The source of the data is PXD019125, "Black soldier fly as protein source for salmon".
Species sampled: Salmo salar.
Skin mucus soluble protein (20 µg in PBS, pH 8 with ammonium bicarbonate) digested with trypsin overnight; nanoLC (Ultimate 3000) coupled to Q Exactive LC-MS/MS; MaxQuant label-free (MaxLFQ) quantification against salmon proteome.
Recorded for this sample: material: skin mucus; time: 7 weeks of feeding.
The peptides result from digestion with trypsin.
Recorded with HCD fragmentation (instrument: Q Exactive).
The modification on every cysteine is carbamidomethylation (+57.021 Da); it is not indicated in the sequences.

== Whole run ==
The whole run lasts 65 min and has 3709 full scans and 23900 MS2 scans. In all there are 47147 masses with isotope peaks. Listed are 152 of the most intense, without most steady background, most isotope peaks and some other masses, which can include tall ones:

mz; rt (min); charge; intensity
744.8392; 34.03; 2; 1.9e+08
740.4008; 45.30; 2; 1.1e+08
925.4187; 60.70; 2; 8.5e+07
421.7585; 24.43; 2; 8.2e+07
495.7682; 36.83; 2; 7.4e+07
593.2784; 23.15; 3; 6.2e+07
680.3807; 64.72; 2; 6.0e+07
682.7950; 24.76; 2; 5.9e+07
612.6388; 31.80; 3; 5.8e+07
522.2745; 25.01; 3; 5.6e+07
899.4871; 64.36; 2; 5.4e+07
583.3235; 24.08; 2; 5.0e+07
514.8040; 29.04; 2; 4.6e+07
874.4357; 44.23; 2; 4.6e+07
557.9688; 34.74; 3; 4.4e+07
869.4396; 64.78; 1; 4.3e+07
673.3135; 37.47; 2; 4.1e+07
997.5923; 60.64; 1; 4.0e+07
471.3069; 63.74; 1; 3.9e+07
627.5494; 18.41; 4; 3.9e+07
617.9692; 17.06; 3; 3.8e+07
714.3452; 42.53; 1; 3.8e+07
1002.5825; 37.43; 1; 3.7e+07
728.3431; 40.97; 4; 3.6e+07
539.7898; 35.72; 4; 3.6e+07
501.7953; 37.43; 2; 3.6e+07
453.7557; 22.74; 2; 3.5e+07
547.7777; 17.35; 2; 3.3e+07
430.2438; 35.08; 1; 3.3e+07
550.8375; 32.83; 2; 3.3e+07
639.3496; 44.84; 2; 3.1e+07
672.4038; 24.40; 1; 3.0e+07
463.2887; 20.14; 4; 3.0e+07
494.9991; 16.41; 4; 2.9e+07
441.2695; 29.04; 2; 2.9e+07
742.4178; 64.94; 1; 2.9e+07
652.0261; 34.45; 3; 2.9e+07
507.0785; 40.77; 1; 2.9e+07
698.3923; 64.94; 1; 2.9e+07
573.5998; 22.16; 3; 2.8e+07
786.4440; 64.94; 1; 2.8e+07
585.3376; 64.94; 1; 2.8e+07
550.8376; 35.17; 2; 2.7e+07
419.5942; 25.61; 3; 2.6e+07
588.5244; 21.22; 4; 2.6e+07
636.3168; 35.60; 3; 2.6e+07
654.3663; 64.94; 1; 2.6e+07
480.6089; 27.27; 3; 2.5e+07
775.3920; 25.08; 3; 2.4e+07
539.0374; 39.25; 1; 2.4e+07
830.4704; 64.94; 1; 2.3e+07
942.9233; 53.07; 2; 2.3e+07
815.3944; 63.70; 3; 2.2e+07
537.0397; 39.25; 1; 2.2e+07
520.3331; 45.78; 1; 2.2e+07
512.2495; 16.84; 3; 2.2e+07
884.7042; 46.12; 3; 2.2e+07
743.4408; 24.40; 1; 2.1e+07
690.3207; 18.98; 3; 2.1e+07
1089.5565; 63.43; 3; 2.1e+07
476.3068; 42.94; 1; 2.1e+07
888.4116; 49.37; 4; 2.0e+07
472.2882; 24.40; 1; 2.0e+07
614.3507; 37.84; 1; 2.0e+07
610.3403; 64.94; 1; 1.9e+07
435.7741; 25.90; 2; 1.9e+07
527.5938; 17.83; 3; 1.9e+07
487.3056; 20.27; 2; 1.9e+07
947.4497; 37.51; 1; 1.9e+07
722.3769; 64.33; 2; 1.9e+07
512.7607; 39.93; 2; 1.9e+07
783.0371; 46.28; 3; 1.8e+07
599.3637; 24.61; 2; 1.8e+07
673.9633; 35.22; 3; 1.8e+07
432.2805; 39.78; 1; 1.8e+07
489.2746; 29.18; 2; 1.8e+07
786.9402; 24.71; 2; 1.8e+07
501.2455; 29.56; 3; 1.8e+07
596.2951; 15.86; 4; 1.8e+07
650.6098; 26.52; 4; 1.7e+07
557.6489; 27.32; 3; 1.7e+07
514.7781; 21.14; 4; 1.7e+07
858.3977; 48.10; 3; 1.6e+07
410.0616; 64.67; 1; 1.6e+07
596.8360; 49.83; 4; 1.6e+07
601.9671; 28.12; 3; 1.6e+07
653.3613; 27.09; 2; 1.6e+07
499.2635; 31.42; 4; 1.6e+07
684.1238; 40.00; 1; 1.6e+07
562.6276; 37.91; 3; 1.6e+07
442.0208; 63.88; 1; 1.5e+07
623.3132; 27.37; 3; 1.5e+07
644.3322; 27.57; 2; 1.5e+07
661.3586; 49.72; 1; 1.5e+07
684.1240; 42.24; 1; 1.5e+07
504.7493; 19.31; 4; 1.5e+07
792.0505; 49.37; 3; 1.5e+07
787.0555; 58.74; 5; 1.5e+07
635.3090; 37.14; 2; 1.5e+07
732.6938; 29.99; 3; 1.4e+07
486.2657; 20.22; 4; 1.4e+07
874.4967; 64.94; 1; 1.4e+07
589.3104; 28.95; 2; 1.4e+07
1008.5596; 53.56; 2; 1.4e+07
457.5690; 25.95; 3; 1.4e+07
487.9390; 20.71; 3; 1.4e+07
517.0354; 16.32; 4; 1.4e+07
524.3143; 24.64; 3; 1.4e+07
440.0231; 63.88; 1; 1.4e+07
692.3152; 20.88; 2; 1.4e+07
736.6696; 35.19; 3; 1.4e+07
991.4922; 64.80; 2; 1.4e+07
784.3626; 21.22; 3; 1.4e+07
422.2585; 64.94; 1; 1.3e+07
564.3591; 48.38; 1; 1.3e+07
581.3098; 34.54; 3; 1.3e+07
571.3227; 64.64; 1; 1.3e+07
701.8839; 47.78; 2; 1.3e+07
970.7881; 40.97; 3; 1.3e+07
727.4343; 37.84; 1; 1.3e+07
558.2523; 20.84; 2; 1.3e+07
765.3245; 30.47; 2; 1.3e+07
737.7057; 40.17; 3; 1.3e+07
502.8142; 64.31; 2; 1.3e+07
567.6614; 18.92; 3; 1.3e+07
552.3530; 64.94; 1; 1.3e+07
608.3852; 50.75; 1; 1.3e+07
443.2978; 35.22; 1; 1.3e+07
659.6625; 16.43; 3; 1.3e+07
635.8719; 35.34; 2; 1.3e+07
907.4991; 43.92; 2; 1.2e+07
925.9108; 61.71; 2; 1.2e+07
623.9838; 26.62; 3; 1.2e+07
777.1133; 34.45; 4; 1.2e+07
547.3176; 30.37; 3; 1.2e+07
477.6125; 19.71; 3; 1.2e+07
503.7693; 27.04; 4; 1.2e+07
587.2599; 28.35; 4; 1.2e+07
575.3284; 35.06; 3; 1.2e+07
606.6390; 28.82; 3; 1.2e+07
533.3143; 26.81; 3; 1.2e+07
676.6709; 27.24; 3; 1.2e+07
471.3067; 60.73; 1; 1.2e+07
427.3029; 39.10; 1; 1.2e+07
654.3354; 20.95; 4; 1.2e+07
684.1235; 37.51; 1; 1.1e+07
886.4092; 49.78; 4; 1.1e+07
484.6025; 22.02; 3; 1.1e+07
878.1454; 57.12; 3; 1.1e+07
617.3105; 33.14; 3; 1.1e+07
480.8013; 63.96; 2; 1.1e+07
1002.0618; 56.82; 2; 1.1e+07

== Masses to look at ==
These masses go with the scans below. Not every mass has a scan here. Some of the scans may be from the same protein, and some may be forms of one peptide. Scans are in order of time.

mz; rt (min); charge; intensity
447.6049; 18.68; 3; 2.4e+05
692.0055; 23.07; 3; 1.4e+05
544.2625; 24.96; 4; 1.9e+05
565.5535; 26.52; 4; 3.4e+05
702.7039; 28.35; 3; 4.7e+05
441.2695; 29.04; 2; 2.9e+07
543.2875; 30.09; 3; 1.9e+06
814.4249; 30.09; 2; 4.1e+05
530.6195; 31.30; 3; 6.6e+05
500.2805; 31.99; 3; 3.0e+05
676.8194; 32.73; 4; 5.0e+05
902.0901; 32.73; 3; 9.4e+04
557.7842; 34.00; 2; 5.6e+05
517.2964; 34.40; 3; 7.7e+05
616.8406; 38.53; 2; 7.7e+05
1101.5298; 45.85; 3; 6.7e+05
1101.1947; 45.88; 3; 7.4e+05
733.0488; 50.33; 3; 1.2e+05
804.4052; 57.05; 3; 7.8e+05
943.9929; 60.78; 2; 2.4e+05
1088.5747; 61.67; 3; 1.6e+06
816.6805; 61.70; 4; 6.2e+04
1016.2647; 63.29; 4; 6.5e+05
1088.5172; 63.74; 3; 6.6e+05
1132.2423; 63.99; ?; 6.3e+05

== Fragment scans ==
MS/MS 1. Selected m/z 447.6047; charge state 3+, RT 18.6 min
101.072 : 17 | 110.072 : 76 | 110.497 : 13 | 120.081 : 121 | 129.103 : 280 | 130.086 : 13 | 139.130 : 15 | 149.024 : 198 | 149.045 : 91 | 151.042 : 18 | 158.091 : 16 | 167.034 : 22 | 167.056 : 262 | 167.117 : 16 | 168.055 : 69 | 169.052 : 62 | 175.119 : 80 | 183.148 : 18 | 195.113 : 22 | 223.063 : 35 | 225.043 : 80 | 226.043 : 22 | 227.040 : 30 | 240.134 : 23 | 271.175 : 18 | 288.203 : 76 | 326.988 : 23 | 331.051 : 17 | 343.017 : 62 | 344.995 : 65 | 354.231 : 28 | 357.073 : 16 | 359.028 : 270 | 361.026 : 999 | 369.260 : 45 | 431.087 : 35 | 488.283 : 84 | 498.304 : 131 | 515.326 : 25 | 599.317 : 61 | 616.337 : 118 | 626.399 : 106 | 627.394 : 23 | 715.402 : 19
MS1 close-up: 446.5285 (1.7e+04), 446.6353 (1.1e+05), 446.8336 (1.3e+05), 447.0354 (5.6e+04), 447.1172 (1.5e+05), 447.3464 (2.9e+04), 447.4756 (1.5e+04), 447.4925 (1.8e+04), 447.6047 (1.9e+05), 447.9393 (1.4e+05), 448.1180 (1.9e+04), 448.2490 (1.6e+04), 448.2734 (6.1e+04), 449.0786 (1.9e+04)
Matched peaks:
- b4, 498.304
- y5, 616.337
- b5, 626.399
- y4, 488.283
- y1, 175.119
- y2, 288.203
- y5-NH3, 599.317
- b3, 369.260
- b6-H2O++, 354.231
- y6, 715.402
- y2-NH3, 271.175
- immonium Q, 101.072
- y1-NH3, 158.091
Top hit: RLVEKVQAELR [confident, 99%]

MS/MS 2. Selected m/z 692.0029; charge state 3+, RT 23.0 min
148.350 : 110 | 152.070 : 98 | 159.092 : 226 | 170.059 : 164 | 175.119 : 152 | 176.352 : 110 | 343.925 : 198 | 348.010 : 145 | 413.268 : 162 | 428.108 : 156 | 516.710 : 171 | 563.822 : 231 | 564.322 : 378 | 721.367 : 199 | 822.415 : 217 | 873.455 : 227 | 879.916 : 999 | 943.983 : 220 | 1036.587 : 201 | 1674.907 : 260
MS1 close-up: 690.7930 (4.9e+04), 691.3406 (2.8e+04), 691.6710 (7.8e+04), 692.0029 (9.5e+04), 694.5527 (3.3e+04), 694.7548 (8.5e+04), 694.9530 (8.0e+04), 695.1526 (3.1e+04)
Matched peaks:
- y16++, 879.916
- y10++ M+1, 564.322
- y10++, 563.822
- immonium W, 159.092
- y15++, 822.415
- y13++, 721.367
- y1, 175.119
Top hit: WKDSDEADLVPAREANTR via the M+1 peak [fairly confident, 90%]

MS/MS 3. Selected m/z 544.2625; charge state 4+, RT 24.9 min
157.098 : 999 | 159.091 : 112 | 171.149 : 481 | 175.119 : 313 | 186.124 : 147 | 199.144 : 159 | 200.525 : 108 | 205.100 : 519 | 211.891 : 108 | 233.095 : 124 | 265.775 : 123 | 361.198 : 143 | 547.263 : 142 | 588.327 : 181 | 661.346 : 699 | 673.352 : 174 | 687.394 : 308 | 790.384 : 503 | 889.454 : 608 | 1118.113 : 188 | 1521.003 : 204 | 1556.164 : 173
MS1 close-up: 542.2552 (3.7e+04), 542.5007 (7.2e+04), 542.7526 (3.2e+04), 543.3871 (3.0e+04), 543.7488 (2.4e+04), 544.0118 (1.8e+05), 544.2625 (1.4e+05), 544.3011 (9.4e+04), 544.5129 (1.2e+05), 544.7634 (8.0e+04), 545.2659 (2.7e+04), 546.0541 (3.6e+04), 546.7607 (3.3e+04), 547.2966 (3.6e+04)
Matched peaks:
- a2, 205.100
- y1, 175.119
- y5, 687.394
- y4, 588.327
- y12++, 673.352
- y2, 361.198
- b2, 233.095
- immonium W, 159.091
Top hit: TMAAQHGMVDDGSGKVQVWR via the M+1 peak [fairly confident, 90%]

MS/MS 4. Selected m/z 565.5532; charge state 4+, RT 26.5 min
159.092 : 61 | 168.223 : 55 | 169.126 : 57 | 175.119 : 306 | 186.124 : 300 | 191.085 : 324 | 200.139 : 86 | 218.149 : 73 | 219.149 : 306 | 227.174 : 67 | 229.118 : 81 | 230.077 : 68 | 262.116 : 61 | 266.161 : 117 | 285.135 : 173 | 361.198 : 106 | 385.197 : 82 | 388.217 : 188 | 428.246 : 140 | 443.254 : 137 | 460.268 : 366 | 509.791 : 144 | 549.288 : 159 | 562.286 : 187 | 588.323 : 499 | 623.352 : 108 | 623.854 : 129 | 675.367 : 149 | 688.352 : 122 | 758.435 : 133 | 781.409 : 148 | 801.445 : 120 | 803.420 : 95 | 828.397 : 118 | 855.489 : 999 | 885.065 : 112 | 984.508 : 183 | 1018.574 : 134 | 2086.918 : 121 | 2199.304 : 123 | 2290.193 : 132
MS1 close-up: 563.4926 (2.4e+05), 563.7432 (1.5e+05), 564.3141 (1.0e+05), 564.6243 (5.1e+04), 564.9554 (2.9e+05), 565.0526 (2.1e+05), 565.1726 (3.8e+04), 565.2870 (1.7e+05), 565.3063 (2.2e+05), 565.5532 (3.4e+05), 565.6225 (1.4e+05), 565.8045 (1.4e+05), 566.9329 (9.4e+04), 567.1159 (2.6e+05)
Matched peaks:
- y7, 855.489
- y4, 588.323
- y3, 460.268
- y1, 175.119
- a2, 219.149
- int GK, 186.124
- y8, 984.508
- int FH, 285.135
- y7++, 428.246
- y6, 758.435
- int HK, 266.161
- y2, 361.198
- immonium W, 159.092
Top hit: VFHKEFQTAGKEPGLQVWR via the M+2 peak [fairly confident, 90%]

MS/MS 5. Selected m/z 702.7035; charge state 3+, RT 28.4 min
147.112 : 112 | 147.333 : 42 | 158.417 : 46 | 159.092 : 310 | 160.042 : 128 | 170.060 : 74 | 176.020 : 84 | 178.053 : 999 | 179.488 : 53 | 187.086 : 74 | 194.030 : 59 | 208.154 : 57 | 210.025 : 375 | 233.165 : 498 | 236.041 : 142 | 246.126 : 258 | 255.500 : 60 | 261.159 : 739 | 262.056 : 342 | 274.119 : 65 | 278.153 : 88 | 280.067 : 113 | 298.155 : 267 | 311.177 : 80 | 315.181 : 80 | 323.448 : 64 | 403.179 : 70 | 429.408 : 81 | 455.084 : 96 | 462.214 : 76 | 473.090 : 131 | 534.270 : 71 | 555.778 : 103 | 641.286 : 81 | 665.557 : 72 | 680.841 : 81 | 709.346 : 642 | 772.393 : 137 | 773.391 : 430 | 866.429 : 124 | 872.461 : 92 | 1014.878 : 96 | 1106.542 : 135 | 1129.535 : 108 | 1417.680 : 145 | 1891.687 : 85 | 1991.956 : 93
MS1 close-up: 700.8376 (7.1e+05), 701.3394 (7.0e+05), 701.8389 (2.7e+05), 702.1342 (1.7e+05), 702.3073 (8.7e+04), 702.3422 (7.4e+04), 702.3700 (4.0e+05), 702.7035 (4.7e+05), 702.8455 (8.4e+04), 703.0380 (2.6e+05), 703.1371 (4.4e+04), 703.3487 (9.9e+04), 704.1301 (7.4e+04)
Matched peaks:
- b2, 261.159
- y14++, 709.346
- a2, 233.165
- y15++, 773.391
- immonium W, 159.092
- y14, 1417.680
- y16++, 866.429
- y1, 147.112
- y2, 278.153
- y13++, 680.841
- y5, 534.270
- int AAM, 274.119
Top hit: IFIWKGPSANTAERNAAMK via the M+1 peak [fairly confident, 90%]

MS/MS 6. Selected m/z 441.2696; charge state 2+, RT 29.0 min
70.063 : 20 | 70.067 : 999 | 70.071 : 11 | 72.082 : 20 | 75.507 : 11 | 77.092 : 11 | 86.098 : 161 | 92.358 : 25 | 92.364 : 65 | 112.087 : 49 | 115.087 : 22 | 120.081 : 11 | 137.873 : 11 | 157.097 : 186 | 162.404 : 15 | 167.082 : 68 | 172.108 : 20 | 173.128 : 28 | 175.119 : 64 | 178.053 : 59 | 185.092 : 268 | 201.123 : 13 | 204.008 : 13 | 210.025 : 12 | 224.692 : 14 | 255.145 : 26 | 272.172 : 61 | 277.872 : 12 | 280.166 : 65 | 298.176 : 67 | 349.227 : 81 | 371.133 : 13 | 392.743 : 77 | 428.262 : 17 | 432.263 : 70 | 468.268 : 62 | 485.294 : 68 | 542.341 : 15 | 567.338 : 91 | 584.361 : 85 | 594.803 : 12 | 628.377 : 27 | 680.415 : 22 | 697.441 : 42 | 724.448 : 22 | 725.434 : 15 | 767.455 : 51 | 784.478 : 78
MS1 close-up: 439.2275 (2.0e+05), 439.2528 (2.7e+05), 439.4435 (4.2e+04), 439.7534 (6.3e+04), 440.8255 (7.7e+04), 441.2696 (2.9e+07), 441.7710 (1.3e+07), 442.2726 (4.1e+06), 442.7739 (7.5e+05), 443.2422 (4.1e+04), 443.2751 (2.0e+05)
Matched peaks:
- immonium P, 70.067
- y5-NH3, 567.338
- y5, 584.361
- p-H2O++, 432.263
- y4, 485.294
- b3, 298.176
- b3-H2O, 280.166
- y1, 175.119
- y4-NH3, 468.268
- immonium R-NH3, 112.087
- a2, 173.128
- immonium V, 72.082
- b2, 201.123
Top hit: TVPVPRGR [tentative, 45%]

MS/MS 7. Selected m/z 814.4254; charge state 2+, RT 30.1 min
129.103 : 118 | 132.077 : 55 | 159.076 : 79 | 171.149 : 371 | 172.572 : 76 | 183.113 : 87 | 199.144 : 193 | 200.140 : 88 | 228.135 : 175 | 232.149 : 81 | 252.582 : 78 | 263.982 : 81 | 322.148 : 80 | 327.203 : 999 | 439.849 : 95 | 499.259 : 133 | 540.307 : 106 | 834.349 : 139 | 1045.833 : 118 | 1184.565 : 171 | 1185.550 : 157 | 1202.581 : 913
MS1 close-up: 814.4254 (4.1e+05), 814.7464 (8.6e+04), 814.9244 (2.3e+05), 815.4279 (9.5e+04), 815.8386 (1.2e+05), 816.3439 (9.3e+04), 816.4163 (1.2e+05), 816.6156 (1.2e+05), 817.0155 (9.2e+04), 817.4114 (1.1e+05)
Matched peaks:
- b3, 327.203
- y11, 1202.581
- a2, 171.149
- b2, 199.144
- int VQ, 228.135
- y11-H2O, 1184.565
- y11-NH3, 1185.550
- y4, 499.259
- y1-H2O, 129.103
- int VQ-CO, 200.140
Top hit: VVQVPFDSSGLHTNK [fairly confident, 90%]

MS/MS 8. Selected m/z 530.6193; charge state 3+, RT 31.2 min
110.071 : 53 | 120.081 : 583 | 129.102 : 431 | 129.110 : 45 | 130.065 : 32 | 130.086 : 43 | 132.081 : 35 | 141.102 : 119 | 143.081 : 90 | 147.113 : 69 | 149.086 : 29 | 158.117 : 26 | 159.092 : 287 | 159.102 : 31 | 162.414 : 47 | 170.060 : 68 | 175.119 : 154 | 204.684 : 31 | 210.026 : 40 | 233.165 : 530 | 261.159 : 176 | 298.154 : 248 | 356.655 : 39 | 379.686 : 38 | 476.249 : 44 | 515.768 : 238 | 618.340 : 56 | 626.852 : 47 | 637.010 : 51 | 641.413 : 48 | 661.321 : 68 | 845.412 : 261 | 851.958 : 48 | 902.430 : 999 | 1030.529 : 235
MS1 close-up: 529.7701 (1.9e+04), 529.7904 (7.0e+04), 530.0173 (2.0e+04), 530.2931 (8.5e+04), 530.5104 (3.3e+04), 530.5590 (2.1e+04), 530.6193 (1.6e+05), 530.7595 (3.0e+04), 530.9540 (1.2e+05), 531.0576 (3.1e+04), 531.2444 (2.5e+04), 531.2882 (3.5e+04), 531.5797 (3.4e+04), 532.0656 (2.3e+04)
Matched peaks:
- y9, 902.430
- immonium F, 120.081
- a2, 233.165
- immonium W, 159.092
- y8, 845.412
- y10++, 515.768
- y10, 1030.529
- b2, 261.159
- y1, 175.119
- y6, 661.321
- y4, 476.249
Top hit: IFIWKGPSANTAER [confident, 99%]

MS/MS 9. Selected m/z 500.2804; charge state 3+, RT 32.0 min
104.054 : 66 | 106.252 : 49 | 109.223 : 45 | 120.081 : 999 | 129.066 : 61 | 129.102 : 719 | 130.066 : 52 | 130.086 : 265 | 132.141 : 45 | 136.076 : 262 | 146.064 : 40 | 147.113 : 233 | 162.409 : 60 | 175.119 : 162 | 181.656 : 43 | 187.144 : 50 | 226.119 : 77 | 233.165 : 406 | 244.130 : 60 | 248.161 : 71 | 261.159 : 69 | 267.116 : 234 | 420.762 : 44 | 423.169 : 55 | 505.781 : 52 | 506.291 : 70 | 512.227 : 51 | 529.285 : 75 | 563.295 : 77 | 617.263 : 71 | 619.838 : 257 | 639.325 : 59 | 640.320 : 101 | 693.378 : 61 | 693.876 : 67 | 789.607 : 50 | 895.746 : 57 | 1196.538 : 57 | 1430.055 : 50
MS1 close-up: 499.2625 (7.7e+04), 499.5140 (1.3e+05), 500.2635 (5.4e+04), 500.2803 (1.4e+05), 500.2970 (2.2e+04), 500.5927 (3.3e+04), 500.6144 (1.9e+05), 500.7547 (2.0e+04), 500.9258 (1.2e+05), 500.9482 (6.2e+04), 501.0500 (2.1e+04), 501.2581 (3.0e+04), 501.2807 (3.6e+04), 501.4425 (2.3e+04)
Matched peaks:
- immonium F, 120.081
- y1-H2O, 129.102
- a2, 233.165
- y1-NH3, 130.086
- immonium Y, 136.076
- y10++, 619.838
- y1, 147.113
- y9++, 563.295
- y2, 248.161
- b2, 261.159
- y11++ M+1, 693.876
- y11++, 693.378
- int DK, 244.130
- y8++, 505.781
Top hit: LFLDKIRDYSTK [confident, 98%]

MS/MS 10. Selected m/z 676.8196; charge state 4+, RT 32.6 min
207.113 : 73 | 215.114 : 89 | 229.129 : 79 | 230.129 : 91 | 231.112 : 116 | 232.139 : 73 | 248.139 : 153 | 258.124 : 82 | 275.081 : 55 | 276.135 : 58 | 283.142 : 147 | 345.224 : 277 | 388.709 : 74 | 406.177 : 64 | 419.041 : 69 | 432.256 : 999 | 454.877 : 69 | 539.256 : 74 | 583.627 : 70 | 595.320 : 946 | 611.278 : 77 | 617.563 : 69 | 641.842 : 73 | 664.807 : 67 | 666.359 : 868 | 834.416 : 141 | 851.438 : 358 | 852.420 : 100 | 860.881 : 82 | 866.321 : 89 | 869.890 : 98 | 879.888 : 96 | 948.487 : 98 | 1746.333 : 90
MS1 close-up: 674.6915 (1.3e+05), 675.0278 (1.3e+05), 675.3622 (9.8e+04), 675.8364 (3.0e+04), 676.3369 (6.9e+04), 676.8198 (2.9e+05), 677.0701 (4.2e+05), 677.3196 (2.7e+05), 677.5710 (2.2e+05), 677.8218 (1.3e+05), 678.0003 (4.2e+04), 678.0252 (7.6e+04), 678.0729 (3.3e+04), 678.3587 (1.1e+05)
Matched peaks:
- y4, 432.256
- y5, 595.320
- y6, 666.359
- y8, 851.438
- y3, 345.224
- a2, 248.139
- int PGQ, 283.142
- y8-NH3, 834.416
- y9, 948.487
- b14-H2O++, 869.890
- b6-NH3, 866.321
- y2-NH3, 215.114
- b2-H2O, 258.124
- y7-H2O++, 388.709
- y2, 232.139
- b3-NH3, 406.177
- b2, 276.135
- int CN, 275.081
Top hit: QFFCNWKDKDQTTGPGQAYSLGR [fairly confident, 90%]

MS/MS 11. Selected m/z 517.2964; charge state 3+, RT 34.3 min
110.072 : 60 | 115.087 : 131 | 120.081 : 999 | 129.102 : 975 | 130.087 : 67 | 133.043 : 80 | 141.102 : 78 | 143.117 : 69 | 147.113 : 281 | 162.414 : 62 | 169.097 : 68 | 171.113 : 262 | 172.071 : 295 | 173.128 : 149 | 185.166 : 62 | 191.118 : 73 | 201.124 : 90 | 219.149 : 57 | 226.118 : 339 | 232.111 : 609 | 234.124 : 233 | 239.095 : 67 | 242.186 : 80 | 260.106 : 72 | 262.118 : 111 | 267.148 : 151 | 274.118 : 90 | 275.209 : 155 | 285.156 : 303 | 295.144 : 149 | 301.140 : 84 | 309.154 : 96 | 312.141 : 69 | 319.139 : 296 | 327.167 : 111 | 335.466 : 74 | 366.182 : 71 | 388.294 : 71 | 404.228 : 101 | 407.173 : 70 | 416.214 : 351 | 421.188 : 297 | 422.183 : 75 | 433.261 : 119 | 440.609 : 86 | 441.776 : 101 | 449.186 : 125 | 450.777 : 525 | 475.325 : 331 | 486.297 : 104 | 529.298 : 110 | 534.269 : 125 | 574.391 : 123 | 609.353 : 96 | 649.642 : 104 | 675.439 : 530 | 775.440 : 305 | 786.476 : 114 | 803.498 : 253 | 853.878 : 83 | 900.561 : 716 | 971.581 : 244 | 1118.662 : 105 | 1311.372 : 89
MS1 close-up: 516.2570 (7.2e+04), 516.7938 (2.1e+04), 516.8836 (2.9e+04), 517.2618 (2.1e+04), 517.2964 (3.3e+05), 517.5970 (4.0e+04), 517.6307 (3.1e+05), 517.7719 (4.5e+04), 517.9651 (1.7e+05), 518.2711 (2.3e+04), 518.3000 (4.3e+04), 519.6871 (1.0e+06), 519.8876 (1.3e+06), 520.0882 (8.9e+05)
Matched peaks:
- immonium F, 120.081
- y1-H2O, 129.102
- y8, 900.561
- y6, 675.439
- y8++, 450.777
- int QTVS, 416.214
- int PQ, 226.118
- y4, 475.325
- p++, 775.440
- b3, 285.156
- int GNF, 319.139
- int GN, 172.071
- y1, 147.113
- b2, 171.113
- y7, 803.498
- y9, 971.581
- int NF-CO, 234.124
- y2, 275.209
- b3-H2O, 267.148
- int TV-CO, 173.128
- int FF, 295.144
- y5, 574.391
- y7-NH3, 786.476
- int PQT, 327.167
- int NF, 262.118
- y10, 1118.662
- y9++, 486.297
- y8-H2O++, 441.776
- int PQT-H2O, 309.154
- int TV, 201.124
- int IK, 242.186
- int AP-CO, 141.102
- y3, 388.294
- int FFA, 366.182
- a2, 143.117
- int AP, 169.097
- y1-NH3, 130.087
Top hit: LGNFFAPQTVSIKK [confident, 99%]

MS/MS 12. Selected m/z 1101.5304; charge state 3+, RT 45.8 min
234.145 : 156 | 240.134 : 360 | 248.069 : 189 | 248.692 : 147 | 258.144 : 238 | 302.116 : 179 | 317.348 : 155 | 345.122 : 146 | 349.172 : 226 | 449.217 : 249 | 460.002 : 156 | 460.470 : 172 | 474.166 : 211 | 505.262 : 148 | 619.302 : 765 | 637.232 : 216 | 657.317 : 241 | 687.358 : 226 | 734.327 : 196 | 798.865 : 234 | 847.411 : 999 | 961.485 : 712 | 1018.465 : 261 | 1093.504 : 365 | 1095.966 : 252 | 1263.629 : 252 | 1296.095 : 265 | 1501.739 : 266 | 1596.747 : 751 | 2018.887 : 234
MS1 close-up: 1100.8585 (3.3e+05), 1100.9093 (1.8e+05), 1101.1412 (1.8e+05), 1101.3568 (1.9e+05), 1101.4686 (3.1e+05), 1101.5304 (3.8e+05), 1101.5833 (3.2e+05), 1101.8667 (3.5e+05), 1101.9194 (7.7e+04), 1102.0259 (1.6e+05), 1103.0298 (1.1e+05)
Matched peaks:
- y8, 847.411
- y6, 619.302
- y14, 1596.747
- b3-H2O, 240.134
- b3, 258.144
- y14++, 798.865
- y3, 349.172
- b13++, 687.358
- int PSECY, 637.232
- int PSEC, 474.166
- y7, 734.327
- y2, 234.145
- y5, 505.262
Top hit: ASVVAQTSPFKQEMLSPSECYILDNGVDSK via the M+2 peak [fairly confident, 90%]

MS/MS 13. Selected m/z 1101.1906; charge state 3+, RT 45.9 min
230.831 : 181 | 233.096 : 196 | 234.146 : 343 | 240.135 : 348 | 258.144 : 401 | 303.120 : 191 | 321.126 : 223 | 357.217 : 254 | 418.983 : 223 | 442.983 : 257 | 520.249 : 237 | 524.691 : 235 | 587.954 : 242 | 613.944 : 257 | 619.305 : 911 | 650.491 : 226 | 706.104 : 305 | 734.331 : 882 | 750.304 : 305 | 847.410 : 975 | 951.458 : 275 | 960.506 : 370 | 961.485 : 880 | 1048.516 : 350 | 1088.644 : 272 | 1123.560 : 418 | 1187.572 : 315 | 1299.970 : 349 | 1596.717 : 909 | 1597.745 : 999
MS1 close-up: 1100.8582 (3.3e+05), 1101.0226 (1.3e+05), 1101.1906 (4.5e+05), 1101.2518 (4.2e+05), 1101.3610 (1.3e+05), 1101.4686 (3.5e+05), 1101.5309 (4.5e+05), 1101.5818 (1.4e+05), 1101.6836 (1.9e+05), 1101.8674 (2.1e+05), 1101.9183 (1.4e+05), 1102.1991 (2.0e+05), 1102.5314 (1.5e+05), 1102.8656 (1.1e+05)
Matched peaks:
- y8, 847.410
- y6, 619.305
- y14, 1596.717
- y7, 734.331
- y10, 1123.560
- b3, 258.144
- y9, 960.506
- b3-H2O, 240.135
- y2, 234.146
- b4, 357.217
Top hit: ASVVAQ[+0.9840]TSPFKQEMLSPSECYILDNGVDSK [tentative, 40%]; alternatively ASVVAQTSPFKQ[+0.9840]EMLSPSECYILDNGVDSK [tentative, 40%]; alternatively ASVVAQTSPFKQEMLSPSECYILDNGVDSK via the M+1 peak [doubtful, 10%]
Deamidation and a 13C precursor both add about 1 Da.

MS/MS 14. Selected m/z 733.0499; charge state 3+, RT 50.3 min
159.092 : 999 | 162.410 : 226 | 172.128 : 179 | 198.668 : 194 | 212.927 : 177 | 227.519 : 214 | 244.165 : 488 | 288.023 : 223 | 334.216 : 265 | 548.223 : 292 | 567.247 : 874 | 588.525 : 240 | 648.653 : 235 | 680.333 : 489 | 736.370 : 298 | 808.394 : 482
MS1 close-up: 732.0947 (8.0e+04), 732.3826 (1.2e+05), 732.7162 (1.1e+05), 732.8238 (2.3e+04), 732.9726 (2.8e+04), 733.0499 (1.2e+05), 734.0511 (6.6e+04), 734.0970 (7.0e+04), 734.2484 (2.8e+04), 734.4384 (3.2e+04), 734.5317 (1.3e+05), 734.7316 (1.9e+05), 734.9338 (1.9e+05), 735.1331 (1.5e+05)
Matched peaks:
- immonium W, 159.092
- b5, 567.247
- b6, 680.333
- y2, 244.165
- b7, 808.394
Top hit: HTDNVIQWLNAMTEKGLPK via the M+2 peak [tentative, 60%]

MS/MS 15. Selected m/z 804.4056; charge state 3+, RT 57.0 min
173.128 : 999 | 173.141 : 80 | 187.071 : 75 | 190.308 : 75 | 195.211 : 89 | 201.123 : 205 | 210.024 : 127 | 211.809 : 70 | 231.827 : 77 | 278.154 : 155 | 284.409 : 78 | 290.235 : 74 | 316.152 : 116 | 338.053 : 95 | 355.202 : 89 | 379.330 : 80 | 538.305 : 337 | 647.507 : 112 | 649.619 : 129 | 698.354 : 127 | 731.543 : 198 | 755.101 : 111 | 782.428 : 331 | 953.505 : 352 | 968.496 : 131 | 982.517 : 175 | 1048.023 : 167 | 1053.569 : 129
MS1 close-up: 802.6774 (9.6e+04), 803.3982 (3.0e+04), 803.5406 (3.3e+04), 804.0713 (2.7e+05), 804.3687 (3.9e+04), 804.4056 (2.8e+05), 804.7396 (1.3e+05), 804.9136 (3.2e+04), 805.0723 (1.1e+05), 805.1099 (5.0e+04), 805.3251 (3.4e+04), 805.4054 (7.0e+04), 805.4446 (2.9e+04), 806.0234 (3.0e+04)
Matched peaks:
- a2, 173.128
- y4, 538.305
- y6, 782.428
- b2, 201.123
- y19++, 1048.023
- y2, 278.154
- y8, 968.496
- b6, 698.354
- b3, 316.152
- int GE, 187.071
Top hit: SLDPERIIGATDSSGELMFLMK via the M+1 peak [fairly confident, 90%]

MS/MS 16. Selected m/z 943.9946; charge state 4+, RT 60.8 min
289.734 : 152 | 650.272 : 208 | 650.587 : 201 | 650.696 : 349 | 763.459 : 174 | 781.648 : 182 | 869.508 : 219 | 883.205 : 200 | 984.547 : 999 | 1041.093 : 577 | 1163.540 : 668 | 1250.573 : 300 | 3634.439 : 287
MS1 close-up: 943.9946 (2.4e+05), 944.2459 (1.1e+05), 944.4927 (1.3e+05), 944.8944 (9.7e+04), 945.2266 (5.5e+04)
Matched peaks:
- b17++, 984.547
- y9, 1163.540
- b18++, 1041.093
- y10, 1250.573
- b15++, 869.508
Top hit: RLIVDVIRFQPGETLTEILEGAASPEQDVEYQR via the M+1 peak [tentative, 60%]

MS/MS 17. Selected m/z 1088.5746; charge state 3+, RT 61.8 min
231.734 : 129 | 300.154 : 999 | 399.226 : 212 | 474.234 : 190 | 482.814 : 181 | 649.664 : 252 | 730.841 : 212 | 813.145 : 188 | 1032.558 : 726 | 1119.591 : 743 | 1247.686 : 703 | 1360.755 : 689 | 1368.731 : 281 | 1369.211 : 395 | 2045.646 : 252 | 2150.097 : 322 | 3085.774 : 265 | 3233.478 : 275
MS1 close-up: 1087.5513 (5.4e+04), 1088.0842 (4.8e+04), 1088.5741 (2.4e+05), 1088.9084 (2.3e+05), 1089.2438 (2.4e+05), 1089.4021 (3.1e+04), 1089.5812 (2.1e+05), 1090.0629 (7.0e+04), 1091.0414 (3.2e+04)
Matched peaks:
- b3, 300.154
- y9, 1119.591
- y8, 1032.558
- y10, 1247.686
- y11, 1360.755
- y18, 2150.097
- y24++, 1368.731
- b4, 399.226
- int PSAAF, 474.234
Top hit: AVEVEPSAAFLNTNDVFVLKSPNTVFLWR [fairly confident, 90%]

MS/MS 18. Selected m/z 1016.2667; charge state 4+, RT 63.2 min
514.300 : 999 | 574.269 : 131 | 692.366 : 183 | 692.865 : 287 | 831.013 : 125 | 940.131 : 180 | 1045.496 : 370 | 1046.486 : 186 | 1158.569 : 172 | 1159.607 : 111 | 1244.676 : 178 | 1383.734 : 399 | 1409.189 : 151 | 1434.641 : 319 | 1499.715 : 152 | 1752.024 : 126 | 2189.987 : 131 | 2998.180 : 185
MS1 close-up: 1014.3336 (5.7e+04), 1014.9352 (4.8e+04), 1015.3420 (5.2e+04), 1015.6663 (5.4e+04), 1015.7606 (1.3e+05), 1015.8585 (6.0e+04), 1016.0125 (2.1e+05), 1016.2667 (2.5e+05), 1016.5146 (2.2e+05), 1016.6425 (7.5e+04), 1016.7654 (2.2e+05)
Matched peaks:
- y4, 514.300
- y11, 1383.734
- y8, 1045.496
- y11++ M+1, 692.865
- y11++, 692.366
- y9, 1158.569
- y23++, 1409.189
Top hit: GIAITTIKQGMEPPTFTGWFQAWDPKLWETDPLER via the M+2 peak [tentative, 55%]

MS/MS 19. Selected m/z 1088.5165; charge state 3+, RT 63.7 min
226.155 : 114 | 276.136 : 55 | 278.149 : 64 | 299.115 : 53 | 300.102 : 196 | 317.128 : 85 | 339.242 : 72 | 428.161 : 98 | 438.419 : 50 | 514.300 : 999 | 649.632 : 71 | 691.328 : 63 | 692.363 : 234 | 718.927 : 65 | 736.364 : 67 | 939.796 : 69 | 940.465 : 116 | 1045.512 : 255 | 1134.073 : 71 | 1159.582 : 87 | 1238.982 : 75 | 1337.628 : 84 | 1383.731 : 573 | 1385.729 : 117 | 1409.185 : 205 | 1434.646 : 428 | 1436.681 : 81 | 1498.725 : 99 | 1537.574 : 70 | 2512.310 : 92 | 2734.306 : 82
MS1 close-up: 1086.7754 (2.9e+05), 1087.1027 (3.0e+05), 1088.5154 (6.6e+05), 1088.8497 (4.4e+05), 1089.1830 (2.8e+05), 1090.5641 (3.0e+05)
Matched peaks:
- y4, 514.300
- y11, 1383.731
- y8, 1045.512
- y11++, 692.363
- y23++, 1409.185
- b3-NH3, 300.102
- int PK, 226.155
- b4-H2O, 428.161
- b3, 317.128
- int PKL, 339.242
- int FQ, 276.136
- b3-H2O, 299.115
Top hit: QGMEPPTFTGWFQAWDPKLWETDPLER via the M+1 peak [tentative, 60%]

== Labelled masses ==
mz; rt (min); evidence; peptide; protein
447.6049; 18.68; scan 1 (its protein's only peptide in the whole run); RLVEKVQAELR; Polyunsaturated fatty acid lipoxygenase ALOX15B isoform X1 (A0A1S3KMV2) (rests on one peptide)
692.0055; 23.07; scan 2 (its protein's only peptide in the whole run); WKDSDEADLVPAREANTR via the M+1 peak; cbx3 (rests on one peptide)
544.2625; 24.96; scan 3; TMAAQHGMVDDGSGKVQVWR via the M+1 peak; Macrophage-capping protein (A0A1S3KJ37)
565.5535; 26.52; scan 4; VFHKEFQTAGKEPGLQVWR via the M+2 peak; Macrophage-capping protein (A0A1S3KJ37)
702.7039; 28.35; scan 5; IFIWKGPSANTAERNAAMK via the M+1 peak; Macrophage-capping protein (A0A1S3KJ37)
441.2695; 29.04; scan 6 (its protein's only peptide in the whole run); TVPVPRGR (only a guess); T-cell acute lymphocytic leukemia protein 1 isoform X1 (A0A1S3LWL5), if the peptide is right (rests on one peptide)
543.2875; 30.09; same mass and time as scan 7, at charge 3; VVQVPFDSSGLHTNK; Macrophage-capping protein (A0A1S3KJ37)
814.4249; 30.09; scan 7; VVQVPFDSSGLHTNK; Macrophage-capping protein (A0A1S3KJ37)
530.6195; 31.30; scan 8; IFIWKGPSANTAER; Macrophage-capping protein (A0A1S3KJ37)
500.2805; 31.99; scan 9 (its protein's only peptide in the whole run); LFLDKIRDYSTK; ATP synthase peripheral stalk subunit F6, mitochondrial (A0ABM3D3X5) (rests on one peptide)
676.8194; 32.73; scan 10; QFFCNWKDKDQTTGPGQAYSLGR; Macrophage-capping protein (A0A1S3KJ37)
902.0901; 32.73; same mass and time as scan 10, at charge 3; QFFCNWKDKDQTTGPGQAYSLGR; Macrophage-capping protein (A0A1S3KJ37)
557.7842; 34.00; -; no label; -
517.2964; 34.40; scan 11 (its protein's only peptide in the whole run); LGNFFAPQTVSIKK; Ras GTPase-activating-like protein IQGAP1 (A0A1S3KW45) (rests on one peptide)
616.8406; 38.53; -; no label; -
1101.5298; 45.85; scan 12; ASVVAQTSPFKQEMLSPSECYILDNGVDSK via the M+2 peak; Macrophage-capping protein (A0A1S3KJ37)
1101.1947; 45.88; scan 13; ASVVAQ[+0.9840]TSPFKQEMLSPSECYILDNGVDSK (uncertain); Macrophage-capping protein (A0A1S3KJ37)
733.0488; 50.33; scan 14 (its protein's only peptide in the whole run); HTDNVIQWLNAMTEKGLPK via the M+2 peak (uncertain); Ras GTPase-activating-like protein IQGAP1 (A0A1S3KW45), if the peptide is right (rests on one peptide)
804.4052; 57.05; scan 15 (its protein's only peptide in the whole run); SLDPERIIGATDSSGELMFLMK via the M+1 peak; cbx3 (rests on one peptide)
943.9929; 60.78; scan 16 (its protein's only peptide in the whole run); RLIVDVIRFQPGETLTEILEGAASPEQDVEYQR via the M+1 peak (uncertain); Ras GTPase-activating-like protein IQGAP1 (A0A1S3KW45), if the peptide is right (rests on one peptide)
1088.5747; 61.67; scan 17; AVEVEPSAAFLNTNDVFVLKSPNTVFLWR; Macrophage-capping protein (A0A1S3KJ37)
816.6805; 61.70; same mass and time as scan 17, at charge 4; AVEVEPSAAFLNTNDVFVLKSPNTVFLWR; Macrophage-capping protein (A0A1S3KJ37)
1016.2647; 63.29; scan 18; GIAITTIKQGMEPPTFTGWFQAWDPKLWETDPLER via the M+2 peak (uncertain); Macrophage-capping protein (A0A1S3KJ37), if the peptide is right
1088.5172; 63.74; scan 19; QGMEPPTFTGWFQAWDPKLWETDPLER via the M+1 peak (uncertain); Macrophage-capping protein (A0A1S3KJ37), if the peptide is right
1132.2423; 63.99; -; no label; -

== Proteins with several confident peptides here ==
- Scans 2 and 15: 2 peptides of Chromobox protein homolog 3 isoform X1 (cbx3, A0A1S3M5R0). These scans cover residues 135-174 of its 198 residues.
- Scans 3, 4, 5, 7, 8, 10, 12, 13 and 17: 8 peptides of Macrophage-capping protein (LOC106560322, A0A1S3KJ37). These scans cover residues 2-20, 256-304, 335-357, 361-395 and 522-550 of its 721 residues. Scans 18 and 19 may belong here too.